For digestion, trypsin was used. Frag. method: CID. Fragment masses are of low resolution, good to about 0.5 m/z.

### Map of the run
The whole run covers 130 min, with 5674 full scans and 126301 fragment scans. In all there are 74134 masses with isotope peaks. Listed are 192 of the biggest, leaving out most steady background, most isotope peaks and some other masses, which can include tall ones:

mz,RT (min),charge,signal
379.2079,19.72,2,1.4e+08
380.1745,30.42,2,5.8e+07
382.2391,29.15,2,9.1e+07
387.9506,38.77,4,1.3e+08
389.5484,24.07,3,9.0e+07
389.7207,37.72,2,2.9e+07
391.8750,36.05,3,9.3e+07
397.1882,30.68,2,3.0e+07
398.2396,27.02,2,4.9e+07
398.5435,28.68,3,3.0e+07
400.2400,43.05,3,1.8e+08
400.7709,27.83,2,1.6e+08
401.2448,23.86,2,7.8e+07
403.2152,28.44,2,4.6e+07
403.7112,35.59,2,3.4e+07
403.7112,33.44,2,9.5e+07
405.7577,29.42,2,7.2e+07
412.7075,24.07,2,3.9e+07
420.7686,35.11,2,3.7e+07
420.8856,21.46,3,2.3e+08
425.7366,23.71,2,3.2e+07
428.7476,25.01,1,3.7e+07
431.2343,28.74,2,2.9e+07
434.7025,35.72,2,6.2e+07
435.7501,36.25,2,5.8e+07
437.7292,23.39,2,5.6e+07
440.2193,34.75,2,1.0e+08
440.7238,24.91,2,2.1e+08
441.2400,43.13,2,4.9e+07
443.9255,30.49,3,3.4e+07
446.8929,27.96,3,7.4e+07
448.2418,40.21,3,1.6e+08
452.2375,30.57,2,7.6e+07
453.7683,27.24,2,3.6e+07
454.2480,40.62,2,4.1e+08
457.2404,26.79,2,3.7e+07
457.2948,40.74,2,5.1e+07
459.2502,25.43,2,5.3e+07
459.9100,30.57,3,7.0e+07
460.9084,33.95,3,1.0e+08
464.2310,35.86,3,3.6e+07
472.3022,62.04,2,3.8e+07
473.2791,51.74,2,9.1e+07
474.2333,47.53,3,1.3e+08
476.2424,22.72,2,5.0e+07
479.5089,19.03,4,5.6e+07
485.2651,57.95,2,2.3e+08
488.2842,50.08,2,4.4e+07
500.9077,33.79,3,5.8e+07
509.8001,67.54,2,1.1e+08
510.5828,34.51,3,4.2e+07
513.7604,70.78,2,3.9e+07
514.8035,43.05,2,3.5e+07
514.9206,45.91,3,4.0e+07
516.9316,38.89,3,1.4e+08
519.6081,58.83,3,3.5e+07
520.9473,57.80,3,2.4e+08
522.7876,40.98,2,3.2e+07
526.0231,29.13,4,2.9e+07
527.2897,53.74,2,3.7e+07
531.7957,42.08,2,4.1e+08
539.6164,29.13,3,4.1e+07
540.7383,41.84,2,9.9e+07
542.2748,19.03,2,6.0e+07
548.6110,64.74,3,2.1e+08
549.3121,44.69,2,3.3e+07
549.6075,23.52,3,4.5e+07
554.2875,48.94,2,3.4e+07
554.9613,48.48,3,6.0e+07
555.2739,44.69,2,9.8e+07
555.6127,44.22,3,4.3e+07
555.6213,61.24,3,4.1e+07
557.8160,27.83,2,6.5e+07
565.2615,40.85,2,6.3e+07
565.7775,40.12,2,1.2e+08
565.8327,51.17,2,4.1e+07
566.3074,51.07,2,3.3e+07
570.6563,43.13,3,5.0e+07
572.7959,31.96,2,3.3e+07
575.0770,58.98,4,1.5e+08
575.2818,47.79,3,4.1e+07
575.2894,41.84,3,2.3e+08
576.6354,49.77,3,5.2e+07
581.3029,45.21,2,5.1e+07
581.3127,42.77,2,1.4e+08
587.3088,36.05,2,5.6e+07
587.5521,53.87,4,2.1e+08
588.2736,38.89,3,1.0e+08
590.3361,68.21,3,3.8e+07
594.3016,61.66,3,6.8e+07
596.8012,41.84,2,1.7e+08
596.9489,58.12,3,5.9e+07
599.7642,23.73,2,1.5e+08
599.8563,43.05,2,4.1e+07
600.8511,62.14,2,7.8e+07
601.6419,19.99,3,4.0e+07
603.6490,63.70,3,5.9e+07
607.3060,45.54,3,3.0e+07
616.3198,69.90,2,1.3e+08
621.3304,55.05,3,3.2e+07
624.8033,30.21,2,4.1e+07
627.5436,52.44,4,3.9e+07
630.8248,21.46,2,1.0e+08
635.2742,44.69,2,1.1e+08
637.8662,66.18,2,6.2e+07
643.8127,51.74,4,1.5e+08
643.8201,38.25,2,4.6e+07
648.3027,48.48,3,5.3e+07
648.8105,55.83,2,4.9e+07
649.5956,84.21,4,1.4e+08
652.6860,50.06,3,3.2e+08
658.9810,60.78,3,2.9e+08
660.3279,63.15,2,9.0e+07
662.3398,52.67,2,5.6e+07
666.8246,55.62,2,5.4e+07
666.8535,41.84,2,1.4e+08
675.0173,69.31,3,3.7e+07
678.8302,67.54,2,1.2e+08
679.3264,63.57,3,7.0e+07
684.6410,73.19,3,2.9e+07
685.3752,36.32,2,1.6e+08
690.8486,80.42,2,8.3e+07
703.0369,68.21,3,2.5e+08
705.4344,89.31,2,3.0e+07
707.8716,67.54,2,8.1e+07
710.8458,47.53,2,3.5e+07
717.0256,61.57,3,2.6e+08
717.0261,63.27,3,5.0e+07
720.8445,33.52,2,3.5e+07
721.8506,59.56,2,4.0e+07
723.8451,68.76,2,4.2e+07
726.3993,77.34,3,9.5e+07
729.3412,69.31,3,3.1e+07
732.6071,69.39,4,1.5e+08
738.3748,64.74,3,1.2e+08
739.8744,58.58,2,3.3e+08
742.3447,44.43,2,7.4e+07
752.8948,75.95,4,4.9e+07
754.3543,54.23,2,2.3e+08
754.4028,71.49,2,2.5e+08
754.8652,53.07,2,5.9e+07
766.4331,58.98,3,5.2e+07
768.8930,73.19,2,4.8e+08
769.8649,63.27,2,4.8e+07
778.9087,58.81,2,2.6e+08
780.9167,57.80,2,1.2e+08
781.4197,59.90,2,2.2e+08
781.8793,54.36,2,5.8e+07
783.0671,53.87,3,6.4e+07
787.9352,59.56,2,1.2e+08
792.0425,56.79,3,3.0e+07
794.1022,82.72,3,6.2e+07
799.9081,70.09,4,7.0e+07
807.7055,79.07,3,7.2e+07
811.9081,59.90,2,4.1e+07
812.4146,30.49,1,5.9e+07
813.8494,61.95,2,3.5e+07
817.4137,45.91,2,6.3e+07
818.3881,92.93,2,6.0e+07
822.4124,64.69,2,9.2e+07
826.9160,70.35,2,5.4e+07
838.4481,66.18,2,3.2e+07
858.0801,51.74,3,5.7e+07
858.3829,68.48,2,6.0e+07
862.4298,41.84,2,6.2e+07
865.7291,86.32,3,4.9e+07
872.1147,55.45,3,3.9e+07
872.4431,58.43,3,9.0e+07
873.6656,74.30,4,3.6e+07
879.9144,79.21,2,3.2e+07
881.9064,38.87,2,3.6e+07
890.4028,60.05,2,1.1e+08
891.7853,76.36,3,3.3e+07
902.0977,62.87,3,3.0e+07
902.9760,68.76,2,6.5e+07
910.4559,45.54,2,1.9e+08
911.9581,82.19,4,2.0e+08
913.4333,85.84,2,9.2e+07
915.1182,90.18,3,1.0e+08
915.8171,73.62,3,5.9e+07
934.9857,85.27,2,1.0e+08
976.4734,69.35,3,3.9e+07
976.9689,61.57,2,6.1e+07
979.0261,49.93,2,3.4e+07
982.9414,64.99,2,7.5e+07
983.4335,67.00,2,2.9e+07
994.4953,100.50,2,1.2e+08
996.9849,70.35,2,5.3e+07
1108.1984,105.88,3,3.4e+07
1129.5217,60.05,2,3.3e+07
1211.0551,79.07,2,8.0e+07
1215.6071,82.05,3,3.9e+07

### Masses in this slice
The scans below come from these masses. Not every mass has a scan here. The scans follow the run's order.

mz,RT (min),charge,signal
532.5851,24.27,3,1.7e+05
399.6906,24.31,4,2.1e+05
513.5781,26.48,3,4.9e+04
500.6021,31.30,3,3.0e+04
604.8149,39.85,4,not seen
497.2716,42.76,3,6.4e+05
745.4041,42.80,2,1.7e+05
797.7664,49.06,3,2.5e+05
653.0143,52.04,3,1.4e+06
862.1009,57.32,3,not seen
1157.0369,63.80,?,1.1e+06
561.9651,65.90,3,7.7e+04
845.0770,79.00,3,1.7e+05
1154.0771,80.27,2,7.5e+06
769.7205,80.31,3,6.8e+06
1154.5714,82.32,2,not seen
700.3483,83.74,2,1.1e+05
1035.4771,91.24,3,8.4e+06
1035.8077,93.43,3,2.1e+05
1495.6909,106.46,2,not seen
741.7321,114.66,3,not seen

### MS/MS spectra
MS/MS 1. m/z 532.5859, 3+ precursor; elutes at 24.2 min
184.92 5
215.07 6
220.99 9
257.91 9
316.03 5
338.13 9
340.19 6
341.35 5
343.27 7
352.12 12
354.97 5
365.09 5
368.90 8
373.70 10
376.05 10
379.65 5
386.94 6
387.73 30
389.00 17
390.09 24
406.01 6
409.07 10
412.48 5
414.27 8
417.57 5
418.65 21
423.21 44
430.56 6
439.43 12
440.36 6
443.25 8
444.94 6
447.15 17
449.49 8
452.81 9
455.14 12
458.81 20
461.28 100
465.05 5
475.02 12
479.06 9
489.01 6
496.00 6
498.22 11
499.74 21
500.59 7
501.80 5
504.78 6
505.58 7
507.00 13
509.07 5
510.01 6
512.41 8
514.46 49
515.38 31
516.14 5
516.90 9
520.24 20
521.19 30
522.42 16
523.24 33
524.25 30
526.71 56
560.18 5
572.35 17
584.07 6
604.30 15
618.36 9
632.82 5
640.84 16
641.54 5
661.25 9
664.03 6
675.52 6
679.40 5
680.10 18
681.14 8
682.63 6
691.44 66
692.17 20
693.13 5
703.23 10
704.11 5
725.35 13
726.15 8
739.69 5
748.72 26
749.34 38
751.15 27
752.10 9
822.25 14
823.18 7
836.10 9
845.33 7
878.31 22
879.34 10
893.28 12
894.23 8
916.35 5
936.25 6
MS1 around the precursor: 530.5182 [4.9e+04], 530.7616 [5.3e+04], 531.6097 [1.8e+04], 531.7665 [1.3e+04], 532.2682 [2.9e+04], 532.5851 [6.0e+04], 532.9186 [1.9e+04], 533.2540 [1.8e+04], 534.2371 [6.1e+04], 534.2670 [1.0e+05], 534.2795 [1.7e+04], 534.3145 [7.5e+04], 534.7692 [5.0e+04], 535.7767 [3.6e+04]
Peak annotations: 389.00: y3 +NQK, 520.24: y4 +M, 680.10: y5 +C[Carbamidomethyl], 751.15: y6 +A, 822.25: y7 +A, 893.28: y8 +A, 447.15: y8++, 572.35: y10++ +IH, 640.84: y11++ +H, 691.44: y12++ +T, 461.28: y12+++, 749.34: y13++ +D, 499.74: y13+++, 215.07: b2 +VD, 316.03: b3 +T, 703.23: b6 +HIH, 352.12: b6++, 387.73: b7++ +A, 845.33: b8 +A, 423.21: b8++, 916.35: b9 +A, 458.81: b9++, 604.30: b11++ +C[Carbamidomethyl]M, 661.25: b12++ +N, 725.35: b13++ +Q, 414.27: b8-H2O++, 526.71: parent-H2O+++, 681.14: y5 isotope, 704.11: b6 isotope, 752.10: y6 isotope, 823.18: y7 isotope, 894.23: y8 isotope
Top candidate: VDTHIHAAAC[Carbamidomethyl]MNQK
Assignment confidence: 99%

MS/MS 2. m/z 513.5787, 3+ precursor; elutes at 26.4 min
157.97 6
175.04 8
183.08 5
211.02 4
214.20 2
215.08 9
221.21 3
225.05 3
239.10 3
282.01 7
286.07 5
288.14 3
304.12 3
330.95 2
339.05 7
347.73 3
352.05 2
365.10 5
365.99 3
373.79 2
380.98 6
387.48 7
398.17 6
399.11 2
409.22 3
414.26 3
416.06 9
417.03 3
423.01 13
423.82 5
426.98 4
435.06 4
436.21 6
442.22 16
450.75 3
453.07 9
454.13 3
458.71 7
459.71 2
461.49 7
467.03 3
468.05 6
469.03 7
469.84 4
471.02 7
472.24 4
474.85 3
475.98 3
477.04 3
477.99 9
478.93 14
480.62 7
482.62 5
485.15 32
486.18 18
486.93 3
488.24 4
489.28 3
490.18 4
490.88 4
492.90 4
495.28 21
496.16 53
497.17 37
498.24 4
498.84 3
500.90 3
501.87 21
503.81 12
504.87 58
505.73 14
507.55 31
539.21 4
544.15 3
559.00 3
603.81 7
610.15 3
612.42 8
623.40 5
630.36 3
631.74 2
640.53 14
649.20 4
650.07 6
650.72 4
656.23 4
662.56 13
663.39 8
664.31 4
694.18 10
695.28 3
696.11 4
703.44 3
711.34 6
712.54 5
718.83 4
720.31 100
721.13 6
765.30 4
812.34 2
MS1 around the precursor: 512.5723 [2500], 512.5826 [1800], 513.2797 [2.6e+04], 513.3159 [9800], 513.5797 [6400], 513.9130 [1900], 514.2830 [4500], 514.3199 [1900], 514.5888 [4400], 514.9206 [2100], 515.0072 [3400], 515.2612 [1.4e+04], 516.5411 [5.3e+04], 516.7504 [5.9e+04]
Relative to scan 1, the neutral mass is about 57.02 Da lighter. The peaks in common include scan 1's b2 and b8++. Moved by the same mass, divided by the ion's charge: that scan's y6 to 694.18, y7 to 765.30, y11++ to 612.42, y12++ to 662.56, y12+++ to 442.22.
Peak annotations: 694.18: y6, 765.30: y7 +A, 612.42: y11++, 662.56: y12++ +T, 442.22: y12+++, 720.31: y13++ +D, 215.08: b2 +VD, 453.07: b4 +TH, 423.01: b8++, 507.55: parent-H2O+++, 454.13: b4 isotope, 695.28: y6 isotope
Top candidate: VDTHIHAAACMNQK
Assignment confidence: 99%

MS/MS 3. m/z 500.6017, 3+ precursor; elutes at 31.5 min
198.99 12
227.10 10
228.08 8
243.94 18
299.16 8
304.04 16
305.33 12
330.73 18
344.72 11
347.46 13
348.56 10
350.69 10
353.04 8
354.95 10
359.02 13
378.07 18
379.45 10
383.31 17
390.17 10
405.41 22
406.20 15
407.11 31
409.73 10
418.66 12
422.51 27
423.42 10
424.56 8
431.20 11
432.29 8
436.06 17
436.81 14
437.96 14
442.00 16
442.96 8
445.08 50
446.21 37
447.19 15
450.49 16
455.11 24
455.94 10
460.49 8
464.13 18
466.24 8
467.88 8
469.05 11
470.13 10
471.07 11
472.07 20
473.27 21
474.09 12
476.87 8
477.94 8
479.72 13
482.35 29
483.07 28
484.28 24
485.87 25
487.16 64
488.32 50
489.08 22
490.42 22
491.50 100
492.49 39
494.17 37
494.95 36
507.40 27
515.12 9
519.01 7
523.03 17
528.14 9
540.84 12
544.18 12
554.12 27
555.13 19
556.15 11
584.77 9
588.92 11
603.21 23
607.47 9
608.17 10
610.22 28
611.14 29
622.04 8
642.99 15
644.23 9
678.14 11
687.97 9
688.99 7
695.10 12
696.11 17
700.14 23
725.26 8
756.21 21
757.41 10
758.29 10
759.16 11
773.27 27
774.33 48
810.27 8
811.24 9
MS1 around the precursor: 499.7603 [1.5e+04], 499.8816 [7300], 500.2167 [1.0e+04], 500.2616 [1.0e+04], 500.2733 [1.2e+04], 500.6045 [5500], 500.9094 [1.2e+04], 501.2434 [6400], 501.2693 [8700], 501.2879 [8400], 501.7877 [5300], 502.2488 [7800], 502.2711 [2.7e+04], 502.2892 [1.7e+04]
Peak annotations: 390.17: y4, 487.16: y5 +P, 407.11: y8++ +LGR, 607.47: y12++, 445.08: b6, 507.40: b11++
Top candidate: GSAASAELLGRPGASR
Assignment confidence: 99%

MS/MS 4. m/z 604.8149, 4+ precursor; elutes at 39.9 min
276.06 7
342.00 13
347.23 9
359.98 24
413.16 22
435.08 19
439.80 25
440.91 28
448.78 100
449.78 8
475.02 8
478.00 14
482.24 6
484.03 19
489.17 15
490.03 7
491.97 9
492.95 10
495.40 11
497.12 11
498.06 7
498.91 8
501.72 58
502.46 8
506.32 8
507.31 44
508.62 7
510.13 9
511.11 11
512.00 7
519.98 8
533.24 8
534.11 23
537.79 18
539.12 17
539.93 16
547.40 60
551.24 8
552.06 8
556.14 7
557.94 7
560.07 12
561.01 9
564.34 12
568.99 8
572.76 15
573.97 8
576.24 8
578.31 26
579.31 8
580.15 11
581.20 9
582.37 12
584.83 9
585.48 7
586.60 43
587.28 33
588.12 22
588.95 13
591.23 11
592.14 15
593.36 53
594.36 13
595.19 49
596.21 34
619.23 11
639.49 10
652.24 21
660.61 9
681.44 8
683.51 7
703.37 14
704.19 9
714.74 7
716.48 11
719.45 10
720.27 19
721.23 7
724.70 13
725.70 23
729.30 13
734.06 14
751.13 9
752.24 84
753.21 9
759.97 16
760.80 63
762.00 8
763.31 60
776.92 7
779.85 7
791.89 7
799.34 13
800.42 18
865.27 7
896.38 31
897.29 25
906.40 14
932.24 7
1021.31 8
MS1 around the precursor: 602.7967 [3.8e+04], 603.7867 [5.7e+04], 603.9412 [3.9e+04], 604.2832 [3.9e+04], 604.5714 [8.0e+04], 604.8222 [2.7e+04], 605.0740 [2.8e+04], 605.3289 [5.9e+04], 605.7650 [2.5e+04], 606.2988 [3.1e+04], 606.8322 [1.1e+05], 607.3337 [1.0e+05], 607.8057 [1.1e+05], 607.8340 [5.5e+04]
Peak annotations: 551.24: y4, 799.34: y6 +FT, 896.38: y7 +P, 448.78: y7++, 703.37: y12++, 593.36: y16+++, 760.80: b15++, 725.70: b14++ or y20+++
Top candidate: KLR[Deamidated]PGSGGEKPPDEAPFTYQLK
Assignment confidence: 15%
Other candidates: KLRPGSGGEKPPDEAPFTYQLK via the M+1 peak, probability 15%

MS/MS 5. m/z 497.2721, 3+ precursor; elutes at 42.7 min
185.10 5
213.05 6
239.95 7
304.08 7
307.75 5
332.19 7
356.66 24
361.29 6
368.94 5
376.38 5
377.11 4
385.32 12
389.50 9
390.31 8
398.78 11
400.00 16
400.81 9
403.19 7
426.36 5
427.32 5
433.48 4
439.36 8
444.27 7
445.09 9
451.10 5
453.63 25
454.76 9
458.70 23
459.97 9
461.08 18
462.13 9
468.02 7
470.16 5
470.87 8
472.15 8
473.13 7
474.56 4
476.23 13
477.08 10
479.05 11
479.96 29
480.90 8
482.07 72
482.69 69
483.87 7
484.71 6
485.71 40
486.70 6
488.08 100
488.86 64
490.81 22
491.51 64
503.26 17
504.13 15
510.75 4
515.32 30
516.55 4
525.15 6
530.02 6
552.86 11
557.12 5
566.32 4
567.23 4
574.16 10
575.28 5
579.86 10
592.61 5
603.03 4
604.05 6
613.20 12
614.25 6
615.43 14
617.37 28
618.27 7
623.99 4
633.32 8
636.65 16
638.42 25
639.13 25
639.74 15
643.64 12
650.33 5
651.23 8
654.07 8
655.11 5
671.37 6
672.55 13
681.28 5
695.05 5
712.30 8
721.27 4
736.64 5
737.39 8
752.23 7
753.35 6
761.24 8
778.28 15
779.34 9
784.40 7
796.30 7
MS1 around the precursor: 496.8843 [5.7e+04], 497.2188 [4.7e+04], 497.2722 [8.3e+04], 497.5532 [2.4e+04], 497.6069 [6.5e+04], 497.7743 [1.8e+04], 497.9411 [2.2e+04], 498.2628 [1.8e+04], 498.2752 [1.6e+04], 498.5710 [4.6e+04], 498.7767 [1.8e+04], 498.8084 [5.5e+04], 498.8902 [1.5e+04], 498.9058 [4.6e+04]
Peak annotations: 332.19: y3 +ANK, 461.08: y4 +E, 574.16: y5 +L, 778.28: y7 +GF, 439.36: y8++ +V, 617.37: y11++ +QEV, 613.20: b5, 712.30: b6 +V, 356.66: b6++, 458.70: b8++ +GF, 515.32: b9++ +L, 579.86: b10++ +E, 615.43: b11++ +A, 385.32: b3 or b7++, 672.55: b12++ or y12-H2O++, 491.51: parent-H2O+++, 575.28: y5 isotope, 614.25: b5 isotope, 779.34: y7 isotope
Top candidate: KQQEVVGFLEANK
Assignment confidence: 99%

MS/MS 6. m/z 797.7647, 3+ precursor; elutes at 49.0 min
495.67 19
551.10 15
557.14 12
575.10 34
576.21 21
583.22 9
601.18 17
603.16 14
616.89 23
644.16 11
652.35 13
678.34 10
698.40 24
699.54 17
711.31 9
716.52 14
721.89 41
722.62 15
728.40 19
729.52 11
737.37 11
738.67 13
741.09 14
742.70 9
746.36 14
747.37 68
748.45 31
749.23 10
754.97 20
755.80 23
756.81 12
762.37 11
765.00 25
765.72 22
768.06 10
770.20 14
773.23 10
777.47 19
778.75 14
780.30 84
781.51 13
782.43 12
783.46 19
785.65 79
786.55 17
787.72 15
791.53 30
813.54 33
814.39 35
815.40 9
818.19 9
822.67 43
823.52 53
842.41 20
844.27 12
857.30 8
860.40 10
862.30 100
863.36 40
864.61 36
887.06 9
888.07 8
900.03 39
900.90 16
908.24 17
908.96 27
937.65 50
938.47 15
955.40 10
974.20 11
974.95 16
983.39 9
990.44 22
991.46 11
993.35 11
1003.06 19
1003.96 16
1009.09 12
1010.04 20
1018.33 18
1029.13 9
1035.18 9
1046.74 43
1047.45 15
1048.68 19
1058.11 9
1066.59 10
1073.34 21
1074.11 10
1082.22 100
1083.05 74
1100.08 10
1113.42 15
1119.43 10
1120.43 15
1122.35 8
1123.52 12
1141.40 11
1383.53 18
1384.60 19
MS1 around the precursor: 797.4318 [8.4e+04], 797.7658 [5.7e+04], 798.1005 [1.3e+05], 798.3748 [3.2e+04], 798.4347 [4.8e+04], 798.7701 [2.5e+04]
Peak annotations: 575.10: y5, 747.37: y7 +GD, 862.30: y8 +N[Deamidated], 990.44: y9 +K, 1119.43: y10 +E, 616.89: y11++ +I, 887.06: y16++, 937.65: y17++ +T, 1003.06: y18++ +M, 1046.74: y19++ +S, 1082.22: y20++ +A, 721.89: y20+++, 746.36: b7, 765.00: b14++, 601.18: b6-NH3, 822.67: b15++ or y15++, 791.53: parent-H2O+++, 748.45: y7 isotope, 863.36: y8 isotope, 991.46: y9 isotope
Top candidate: QVASMTKPTTIIEKN[Deamidated]GDTITIK via the M+1 peak
Assignment confidence: 90%

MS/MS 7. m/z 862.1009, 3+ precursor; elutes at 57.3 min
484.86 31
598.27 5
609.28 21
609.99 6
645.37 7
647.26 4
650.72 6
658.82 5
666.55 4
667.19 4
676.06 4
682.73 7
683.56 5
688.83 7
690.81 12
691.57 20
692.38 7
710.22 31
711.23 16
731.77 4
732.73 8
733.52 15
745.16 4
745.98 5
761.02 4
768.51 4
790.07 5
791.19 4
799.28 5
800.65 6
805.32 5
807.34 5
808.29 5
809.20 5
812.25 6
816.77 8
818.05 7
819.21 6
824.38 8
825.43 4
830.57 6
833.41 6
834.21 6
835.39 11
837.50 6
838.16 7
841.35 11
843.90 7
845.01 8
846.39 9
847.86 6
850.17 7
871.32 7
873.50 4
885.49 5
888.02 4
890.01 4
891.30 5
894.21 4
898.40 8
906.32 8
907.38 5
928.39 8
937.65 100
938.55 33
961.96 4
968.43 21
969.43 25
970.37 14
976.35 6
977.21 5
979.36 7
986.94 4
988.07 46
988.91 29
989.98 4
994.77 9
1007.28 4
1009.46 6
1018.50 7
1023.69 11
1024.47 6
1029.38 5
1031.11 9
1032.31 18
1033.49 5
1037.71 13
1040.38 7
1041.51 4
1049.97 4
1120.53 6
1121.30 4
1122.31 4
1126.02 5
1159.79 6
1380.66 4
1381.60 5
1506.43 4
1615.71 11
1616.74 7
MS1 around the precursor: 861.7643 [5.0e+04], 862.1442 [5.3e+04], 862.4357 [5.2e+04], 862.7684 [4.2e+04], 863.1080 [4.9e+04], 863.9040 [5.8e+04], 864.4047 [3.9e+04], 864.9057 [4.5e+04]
Peak annotations: 871.32: y8, 968.43: y9 +P, 484.86: y9++, 937.65: y18++, 988.07: y19++ +T, 1037.71: y20++ +V, 609.28: b6, 710.22: b7 +T, 807.34: b8 +P, 1615.71: b16, 808.29: b16++, 711.23: b7 isotope, 1616.74: b16 isotope
Top candidate: DSPPLVTPPQSPPSSQPPAMTQAPR via the M+1 peak
Assignment confidence: 80%

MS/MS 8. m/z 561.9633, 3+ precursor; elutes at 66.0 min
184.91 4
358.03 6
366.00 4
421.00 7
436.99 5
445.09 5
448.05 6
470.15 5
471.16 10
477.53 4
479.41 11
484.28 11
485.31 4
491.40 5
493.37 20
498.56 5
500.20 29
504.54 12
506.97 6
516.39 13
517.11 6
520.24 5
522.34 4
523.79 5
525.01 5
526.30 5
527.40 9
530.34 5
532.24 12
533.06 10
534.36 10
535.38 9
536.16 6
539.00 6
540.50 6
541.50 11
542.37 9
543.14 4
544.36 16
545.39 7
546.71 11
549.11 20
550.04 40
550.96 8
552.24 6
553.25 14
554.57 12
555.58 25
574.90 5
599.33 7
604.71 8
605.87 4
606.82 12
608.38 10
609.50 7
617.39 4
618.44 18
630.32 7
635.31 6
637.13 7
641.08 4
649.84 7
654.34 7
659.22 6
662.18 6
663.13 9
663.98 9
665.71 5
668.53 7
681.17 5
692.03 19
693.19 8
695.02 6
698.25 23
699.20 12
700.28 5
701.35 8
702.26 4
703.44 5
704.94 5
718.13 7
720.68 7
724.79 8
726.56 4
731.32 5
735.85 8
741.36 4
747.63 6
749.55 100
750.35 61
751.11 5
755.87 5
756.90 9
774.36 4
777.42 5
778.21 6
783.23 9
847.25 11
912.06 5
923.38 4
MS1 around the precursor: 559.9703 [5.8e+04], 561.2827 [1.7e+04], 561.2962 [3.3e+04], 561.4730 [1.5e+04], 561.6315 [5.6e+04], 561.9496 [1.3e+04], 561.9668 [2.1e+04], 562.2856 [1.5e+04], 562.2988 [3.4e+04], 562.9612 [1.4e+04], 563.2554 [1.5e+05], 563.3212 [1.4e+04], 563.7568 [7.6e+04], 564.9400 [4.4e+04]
Peak annotations: 471.16: y4, 698.25: y6 +NL, 618.44: y11++, 692.03: y12++ +F, 504.54: y13+++ +Q, 493.37: b9++, 550.04: b10++ +N, 606.82: b11++ +L, 484.28: b9-H2O++, 541.50: b10-H2O++, 699.20: y6 isotope
Top candidate: GDQFSSHLINLLNPK via the M+1 peak
Assignment confidence: 85%

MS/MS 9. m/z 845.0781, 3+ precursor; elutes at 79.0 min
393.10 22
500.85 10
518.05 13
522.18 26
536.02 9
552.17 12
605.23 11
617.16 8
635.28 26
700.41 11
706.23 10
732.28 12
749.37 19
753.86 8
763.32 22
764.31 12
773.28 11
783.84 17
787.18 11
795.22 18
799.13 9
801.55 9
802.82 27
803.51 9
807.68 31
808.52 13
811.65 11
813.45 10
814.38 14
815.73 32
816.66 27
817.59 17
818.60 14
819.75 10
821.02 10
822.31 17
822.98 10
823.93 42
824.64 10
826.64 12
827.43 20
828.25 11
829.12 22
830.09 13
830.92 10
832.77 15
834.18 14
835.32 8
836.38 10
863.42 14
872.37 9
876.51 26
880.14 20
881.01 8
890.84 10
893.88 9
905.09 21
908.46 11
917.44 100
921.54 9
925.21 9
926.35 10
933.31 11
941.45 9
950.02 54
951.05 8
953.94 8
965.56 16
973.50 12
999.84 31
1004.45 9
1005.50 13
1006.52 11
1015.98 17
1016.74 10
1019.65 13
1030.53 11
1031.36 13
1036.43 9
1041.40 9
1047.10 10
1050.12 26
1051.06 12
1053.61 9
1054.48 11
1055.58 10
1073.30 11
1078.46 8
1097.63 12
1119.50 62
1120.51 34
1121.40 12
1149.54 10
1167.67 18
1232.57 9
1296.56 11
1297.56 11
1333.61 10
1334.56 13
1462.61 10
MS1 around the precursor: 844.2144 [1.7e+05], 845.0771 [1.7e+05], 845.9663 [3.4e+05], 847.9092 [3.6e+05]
Peak annotations: 749.37: y6, 863.42: y7 +N, 783.84: y14++, 921.54: y16++ +FK, 950.02: y17++ +G, 999.84: y18++ +V, 1050.12: y19++ +T, 635.28: b5, 1462.61: b13, 1015.98: b18++, 1073.30: b19++ +N, 822.31: b7-NH3, 732.28: y6-NH3 or b13++
Top candidate: [Acetyl]-MNFTVGFKPLLGDAHNMDNLEK
Assignment confidence: 99%

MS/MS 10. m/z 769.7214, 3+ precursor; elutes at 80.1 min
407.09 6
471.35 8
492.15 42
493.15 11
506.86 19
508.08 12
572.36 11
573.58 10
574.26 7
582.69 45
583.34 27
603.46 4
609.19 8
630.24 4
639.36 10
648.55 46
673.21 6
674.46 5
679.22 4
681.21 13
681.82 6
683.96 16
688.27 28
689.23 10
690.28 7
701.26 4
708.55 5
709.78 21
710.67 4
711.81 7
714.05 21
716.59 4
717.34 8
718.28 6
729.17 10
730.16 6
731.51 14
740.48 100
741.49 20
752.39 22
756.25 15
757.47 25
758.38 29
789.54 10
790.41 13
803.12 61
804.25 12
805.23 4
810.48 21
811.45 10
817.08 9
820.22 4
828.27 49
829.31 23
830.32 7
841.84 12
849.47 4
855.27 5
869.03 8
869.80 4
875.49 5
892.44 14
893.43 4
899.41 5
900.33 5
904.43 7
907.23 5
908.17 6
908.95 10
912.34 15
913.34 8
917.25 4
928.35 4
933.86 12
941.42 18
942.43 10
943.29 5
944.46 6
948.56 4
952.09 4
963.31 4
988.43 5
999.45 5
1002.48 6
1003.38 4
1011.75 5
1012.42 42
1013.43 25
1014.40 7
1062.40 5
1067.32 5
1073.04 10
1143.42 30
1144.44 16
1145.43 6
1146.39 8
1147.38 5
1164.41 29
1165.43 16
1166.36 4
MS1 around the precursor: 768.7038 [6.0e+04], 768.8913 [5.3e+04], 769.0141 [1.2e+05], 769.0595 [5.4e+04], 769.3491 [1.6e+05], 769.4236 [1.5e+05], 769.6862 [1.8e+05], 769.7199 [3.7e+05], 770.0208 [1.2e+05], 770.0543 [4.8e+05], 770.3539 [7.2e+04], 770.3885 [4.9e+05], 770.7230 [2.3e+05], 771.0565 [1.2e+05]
Peak annotations: 492.15: y4, 688.27: y6 +PV, 904.43: y8 +DT, 1067.32: y9 +Y, 1164.41: y10 +P, 582.69: y10++, 648.55: y11++ +M, 683.96: y12++ +A, 740.48: y13++ +L, 630.24: b5, 729.17: b6 +V, 828.27: b7 +V, 941.42: b8 +L, 1012.42: b9 +A, 1143.42: b10 +M, 572.36: b10++, 810.48: b14++, 639.36: y11-H2O++, 493.15: y4 isotope, 689.23: y6 isotope, 730.16: b6 isotope, 829.31: b7 isotope, 942.43: b8 isotope, 1013.43: b9 isotope, 1144.44: b10 isotope, 1165.43: y10 isotope
Top candidate: WVDTQVVLAMPYDTPVPGYR
Assignment confidence: 99%

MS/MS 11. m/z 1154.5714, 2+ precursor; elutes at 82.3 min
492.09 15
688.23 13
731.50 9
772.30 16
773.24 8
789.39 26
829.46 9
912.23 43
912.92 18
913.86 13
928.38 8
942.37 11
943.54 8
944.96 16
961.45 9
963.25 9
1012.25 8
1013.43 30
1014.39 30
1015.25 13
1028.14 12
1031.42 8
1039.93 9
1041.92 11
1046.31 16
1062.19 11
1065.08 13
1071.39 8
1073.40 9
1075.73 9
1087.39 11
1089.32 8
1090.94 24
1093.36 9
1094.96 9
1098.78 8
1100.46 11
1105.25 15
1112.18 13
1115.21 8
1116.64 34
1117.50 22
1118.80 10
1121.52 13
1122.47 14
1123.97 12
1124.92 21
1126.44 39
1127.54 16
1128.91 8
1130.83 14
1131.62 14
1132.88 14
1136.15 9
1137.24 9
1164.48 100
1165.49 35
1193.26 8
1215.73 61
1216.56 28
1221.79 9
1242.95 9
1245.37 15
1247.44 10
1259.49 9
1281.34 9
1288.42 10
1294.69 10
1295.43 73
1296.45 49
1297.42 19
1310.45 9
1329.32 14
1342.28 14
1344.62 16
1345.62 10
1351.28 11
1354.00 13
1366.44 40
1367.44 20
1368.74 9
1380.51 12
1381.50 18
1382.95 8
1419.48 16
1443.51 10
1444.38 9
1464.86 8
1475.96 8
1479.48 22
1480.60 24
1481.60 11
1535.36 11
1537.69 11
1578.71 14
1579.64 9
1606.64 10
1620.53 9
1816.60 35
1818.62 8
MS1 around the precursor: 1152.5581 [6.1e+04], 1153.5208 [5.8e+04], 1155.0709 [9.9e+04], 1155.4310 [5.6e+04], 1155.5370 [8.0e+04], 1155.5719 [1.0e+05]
Relative to scan 10, this peptide measures about 0.99 Da heavier. The peaks in common include scan 10's y4, y6 and y10.
Peak annotations: 492.09: y4, 688.23: y6 +PV, 789.39: y7 +T, 1164.48: y10 +PYD, 1295.43: y11 +M, 1366.44: y12 +A, 1479.48: y13 +L, 1578.71: y14 +V, 1012.25: y18++, 942.37: b8, 1013.43: b9 +A, 1620.53: b14, 1816.60: b16 +PV, 772.30: y7-NH3, 1126.44: b10-H2O, 773.24: y7-NH3 isotope, 943.54: b8 isotope, 1127.54: b10-H2O isotope, 1165.49: y10 isotope, 1296.45: y11 isotope, 1367.44: y12 isotope, 1480.60: y13 isotope, 1579.64: y14 isotope
Top candidate: WVDTQ[Deamidated]VVLAMPYDTPVPGYR
Assignment confidence: 85%

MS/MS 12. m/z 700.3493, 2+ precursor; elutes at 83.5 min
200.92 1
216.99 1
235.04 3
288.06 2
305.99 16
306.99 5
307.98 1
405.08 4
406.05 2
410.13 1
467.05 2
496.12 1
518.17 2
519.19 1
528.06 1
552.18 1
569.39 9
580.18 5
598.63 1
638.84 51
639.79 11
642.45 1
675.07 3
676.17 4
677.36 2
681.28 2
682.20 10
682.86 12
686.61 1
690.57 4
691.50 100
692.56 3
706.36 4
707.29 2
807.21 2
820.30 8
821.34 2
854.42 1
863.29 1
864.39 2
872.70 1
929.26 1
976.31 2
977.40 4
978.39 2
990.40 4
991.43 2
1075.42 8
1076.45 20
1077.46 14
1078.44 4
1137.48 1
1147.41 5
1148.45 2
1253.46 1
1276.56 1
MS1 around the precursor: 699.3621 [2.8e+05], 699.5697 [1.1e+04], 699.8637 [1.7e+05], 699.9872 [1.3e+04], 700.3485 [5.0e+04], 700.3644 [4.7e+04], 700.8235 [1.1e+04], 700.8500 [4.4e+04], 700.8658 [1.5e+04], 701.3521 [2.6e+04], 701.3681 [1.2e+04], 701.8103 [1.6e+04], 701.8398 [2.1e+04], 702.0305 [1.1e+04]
Peak annotations: 706.36: y6, 820.30: y7 +N, 990.40: y9 +GI, 569.39: y10++ +F, 467.05: b4, 580.18: b5 +I, 676.17: b6-H2O, 235.04: a2, 691.50: parent-H2O++, 707.29: y6 isotope, 821.34: y7 isotope
Top candidate: DFFGINPISN[Deamidated]FK
Assignment confidence: 90%

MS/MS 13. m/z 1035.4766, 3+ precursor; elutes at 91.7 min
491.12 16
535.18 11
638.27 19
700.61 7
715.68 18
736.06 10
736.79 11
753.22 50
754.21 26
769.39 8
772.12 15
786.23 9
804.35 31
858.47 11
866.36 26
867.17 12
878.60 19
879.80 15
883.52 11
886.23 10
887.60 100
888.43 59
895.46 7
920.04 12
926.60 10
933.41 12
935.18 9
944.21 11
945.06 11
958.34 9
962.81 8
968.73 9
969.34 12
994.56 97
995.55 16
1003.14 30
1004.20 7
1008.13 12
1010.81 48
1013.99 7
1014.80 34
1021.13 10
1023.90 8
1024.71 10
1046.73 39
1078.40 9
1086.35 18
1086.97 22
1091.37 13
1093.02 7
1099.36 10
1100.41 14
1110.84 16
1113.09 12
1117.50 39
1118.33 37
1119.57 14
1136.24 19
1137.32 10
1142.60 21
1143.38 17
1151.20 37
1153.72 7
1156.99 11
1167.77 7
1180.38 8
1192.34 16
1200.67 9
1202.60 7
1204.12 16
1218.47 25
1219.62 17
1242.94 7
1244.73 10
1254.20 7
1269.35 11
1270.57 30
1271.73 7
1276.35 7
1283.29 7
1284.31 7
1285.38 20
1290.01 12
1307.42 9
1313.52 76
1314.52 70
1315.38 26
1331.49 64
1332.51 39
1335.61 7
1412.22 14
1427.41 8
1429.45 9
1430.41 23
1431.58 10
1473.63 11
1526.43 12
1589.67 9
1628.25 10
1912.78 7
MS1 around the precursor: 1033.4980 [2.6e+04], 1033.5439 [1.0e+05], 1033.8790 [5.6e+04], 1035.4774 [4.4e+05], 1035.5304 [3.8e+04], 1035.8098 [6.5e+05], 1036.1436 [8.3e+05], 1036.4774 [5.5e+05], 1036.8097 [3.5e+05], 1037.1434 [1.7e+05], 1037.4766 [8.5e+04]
Peak annotations: 491.12: y4, 638.27: y5 +F, 753.22: y6 +D, 866.36: y7 +L, 1269.35: y11, 1429.45: y12 +C[Carbamidomethyl], 887.60: y15++ +C[Carbamidomethyl]AL, 944.21: y16++ +I, 994.56: y17++ +T, 1086.97: y19++ +LA, 1151.20: y20++ +E, 1200.67: y21++ +V, 535.18: b5, 804.35: b8 +GLV, 933.41: b9 +E, 1117.50: b11 +LA, 1218.47: b12 +T, 1331.49: b13 +I, 1307.42: b24++, 786.23: b8-H2O, 1100.41: b11-NH3, 1473.63: b14-H2O, 1023.90: b19-H2O++, 1167.77: b22-H2O++, 754.21: y6 isotope, 867.17: y7 isotope, 1219.62: b12 isotope, 1332.51: b13 isotope
Top candidate: AGQYDGLVELATIC[Carbamidomethyl]ALC[Carbamidomethyl]NDSSLDFNETK
Assignment confidence: 98%

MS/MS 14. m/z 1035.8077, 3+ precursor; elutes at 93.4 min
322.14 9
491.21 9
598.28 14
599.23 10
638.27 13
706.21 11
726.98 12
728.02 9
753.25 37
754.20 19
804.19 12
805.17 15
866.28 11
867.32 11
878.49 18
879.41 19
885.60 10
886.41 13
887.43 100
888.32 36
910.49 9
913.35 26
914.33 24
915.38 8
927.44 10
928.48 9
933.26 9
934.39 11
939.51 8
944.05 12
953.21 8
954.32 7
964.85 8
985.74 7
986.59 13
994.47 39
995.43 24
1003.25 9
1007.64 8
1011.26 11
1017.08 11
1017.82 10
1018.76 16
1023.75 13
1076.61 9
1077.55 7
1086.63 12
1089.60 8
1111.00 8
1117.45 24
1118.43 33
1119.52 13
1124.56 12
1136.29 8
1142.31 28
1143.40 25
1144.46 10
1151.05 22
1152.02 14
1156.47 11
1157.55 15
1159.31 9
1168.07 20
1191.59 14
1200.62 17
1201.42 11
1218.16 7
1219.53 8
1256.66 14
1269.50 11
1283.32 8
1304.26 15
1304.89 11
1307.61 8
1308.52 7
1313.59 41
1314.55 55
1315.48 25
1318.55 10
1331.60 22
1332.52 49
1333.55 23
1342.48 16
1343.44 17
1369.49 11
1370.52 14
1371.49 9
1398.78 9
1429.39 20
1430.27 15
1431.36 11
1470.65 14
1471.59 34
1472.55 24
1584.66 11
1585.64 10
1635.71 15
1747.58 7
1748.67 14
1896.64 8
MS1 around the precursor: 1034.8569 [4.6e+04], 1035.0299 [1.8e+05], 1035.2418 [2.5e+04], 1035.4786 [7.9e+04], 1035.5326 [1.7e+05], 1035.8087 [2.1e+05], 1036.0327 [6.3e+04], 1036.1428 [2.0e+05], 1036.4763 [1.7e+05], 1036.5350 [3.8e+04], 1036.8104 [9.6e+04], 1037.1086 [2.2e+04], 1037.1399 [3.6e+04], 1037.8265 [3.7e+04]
Peak annotations: 491.21: y4, 638.27: y5 +F, 753.25: y6 +D, 866.28: y7 +L, 953.21: y8 +S, 1269.50: y11 +NDS, 887.43: y15++, 944.05: y16++ +I, 994.47: y17++ +T, 1086.63: y19++ +LA, 1151.05: y20++ +E, 1343.44: y24++, 804.19: b8, 933.26: b9 +E, 1117.45: b11 +LA, 1331.60: b13 +TI, 1076.61: b20++, 1307.61: b24++, 1313.59: b13-H2O, 1314.55: b13-NH3, 1111.00: b21-H2O++, 1470.65: b27-H2O++, 1200.62: y21++ or b12-H2O, 1429.39: y12 or b26++, 754.20: y6 isotope, 1315.48: b13-NH3 isotope
Top candidate: AGQYDGLVELATIC[Carbamidomethyl]ALC[Carbamidomethyl]NDSSLDFNETK via the M+1 peak
Assignment confidence: 60%
Other candidates: AGQ[Deamidated]YDGLVELATIC[Carbamidomethyl]ALC[Carbamidomethyl]NDSSLDFNETK, probability 25%
The 1 Da shift has two readings: isotope or deamidation.

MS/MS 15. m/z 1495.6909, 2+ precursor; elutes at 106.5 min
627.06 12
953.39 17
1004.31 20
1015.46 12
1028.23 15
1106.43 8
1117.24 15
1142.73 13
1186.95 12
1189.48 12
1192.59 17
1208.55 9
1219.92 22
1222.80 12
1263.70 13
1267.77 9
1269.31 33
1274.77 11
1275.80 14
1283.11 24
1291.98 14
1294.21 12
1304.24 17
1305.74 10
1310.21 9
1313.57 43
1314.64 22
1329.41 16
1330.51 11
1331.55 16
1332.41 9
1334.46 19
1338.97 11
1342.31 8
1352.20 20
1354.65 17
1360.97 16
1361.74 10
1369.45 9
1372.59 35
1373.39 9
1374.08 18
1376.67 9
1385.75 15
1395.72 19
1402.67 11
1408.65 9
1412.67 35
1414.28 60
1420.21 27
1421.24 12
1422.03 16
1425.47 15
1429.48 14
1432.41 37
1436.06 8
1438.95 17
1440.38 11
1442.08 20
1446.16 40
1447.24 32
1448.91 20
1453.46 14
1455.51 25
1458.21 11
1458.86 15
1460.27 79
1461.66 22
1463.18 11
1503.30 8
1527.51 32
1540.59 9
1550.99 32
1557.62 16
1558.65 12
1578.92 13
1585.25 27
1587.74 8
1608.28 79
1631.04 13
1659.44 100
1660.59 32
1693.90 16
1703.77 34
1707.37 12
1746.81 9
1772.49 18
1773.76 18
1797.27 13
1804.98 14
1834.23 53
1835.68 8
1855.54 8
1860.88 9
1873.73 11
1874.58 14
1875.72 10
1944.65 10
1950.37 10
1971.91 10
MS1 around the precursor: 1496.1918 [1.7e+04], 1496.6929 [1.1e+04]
Compared with scan 13, the neutral mass is about 114.04 Da lighter. The peaks in common include scan 13's b11, b13 and y11.
Peak annotations: 953.39: y8, 1269.31: y11 +NDS, 1372.59: y12 +C, 1659.44: y15 +CAL, 1772.49: y16 +I, 1873.73: y17 +T, 1944.65: y18 +A, 1460.27: y27++, 1117.24: b11, 1331.55: b13 +TI, 1835.68: b18, 1855.54: y17-H2O, 1028.23: b10-H2O, 1313.57: b13-H2O, 1703.77: b17-H2O, 1314.64: b13-H2O isotope, 1332.41: b13 isotope, 1660.59: y15 isotope, 1874.58: y17 isotope
Top candidate: AGQYDGLVELATICALCNDSSLDFNETK
Assignment confidence: 60%

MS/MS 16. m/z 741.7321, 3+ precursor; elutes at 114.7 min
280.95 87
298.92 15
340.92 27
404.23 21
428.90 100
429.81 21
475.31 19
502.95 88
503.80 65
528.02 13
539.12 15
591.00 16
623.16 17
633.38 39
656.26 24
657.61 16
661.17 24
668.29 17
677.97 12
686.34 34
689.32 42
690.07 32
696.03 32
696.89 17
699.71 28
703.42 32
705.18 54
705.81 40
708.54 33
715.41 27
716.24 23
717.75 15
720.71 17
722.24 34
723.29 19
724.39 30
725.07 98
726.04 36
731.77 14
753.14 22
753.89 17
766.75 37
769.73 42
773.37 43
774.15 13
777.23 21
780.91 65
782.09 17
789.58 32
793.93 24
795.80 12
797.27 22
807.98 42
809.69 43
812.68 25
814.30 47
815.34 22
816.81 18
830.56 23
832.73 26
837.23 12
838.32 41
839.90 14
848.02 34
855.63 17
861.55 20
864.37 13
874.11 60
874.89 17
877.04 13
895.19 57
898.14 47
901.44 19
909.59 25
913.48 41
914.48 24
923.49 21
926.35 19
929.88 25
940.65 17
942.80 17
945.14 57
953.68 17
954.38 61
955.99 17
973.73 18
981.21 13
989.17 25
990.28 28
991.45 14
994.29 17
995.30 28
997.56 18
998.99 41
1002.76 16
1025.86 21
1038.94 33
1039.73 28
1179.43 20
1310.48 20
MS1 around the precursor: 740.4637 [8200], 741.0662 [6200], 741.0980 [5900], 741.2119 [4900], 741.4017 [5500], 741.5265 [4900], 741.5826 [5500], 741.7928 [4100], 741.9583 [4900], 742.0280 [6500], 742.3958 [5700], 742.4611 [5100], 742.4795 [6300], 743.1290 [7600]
Peak annotations: 715.41: y7, 814.30: y8 +V, 913.48: y9 +V, 689.32: y13++, 998.99: y19++, 994.29: b9, 1179.43: b11 +AN, 1310.48: b12 +M, 705.18: b13++ +V, 812.68: b15++ +VD, 848.02: b16++ +A, 954.38: b18++ +VL, 1038.94: b20++ +AV, 945.14: b18-H2O++, 815.34: y8 isotope, 914.48: y9 isotope
Top candidate: IIGIN[Deamidated]GDYFANMVVDAVLAVK
Assignment confidence: 55%
Other candidates: IIGINGDYFAN[Deamidated]MVVDAVLAVK, probability 5%
The site of the modification is ambiguous.

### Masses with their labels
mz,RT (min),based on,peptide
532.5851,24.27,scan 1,VDTHIHAAAC[Carbamidomethyl]MNQK
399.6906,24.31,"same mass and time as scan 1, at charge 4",VDTHIHAAAC[Carbamidomethyl]MNQK
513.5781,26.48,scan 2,VDTHIHAAACMNQK
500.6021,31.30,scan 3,GSAASAELLGRPGASR
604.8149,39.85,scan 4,KLR[Deamidated]PGSGGEKPPDEAPFTYQLK (only a guess)
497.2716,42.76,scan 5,KQQEVVGFLEANK
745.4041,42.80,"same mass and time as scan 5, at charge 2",KQQEVVGFLEANK
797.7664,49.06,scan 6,QVASMTKPTTIIEKN[Deamidated]GDTITIK via the M+1 peak
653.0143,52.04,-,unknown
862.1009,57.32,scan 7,DSPPLVTPPQSPPSSQPPAMTQAPR via the M+1 peak (uncertain)
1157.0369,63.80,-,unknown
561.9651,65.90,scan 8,GDQFSSHLINLLNPK via the M+1 peak
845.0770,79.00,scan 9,[Acetyl]-MNFTVGFKPLLGDAHNMDNLEK
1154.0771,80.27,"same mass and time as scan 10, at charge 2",WVDTQVVLAMPYDTPVPGYR
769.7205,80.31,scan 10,WVDTQVVLAMPYDTPVPGYR
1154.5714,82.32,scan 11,WVDTQ[Deamidated]VVLAMPYDTPVPGYR
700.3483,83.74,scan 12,DFFGINPISN[Deamidated]FK
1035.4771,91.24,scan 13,AGQYDGLVELATIC[Carbamidomethyl]ALC[Carbamidomethyl]NDSSLDFNETK
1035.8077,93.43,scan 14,AGQYDGLVELATIC[Carbamidomethyl]ALC[Carbamidomethyl]NDSSLDFNETK via the M+1 peak (uncertain)
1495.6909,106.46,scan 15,AGQYDGLVELATICALCNDSSLDFNETK (uncertain)
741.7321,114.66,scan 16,IIGIN[Deamidated]GDYFANMVVDAVLAVK (uncertain)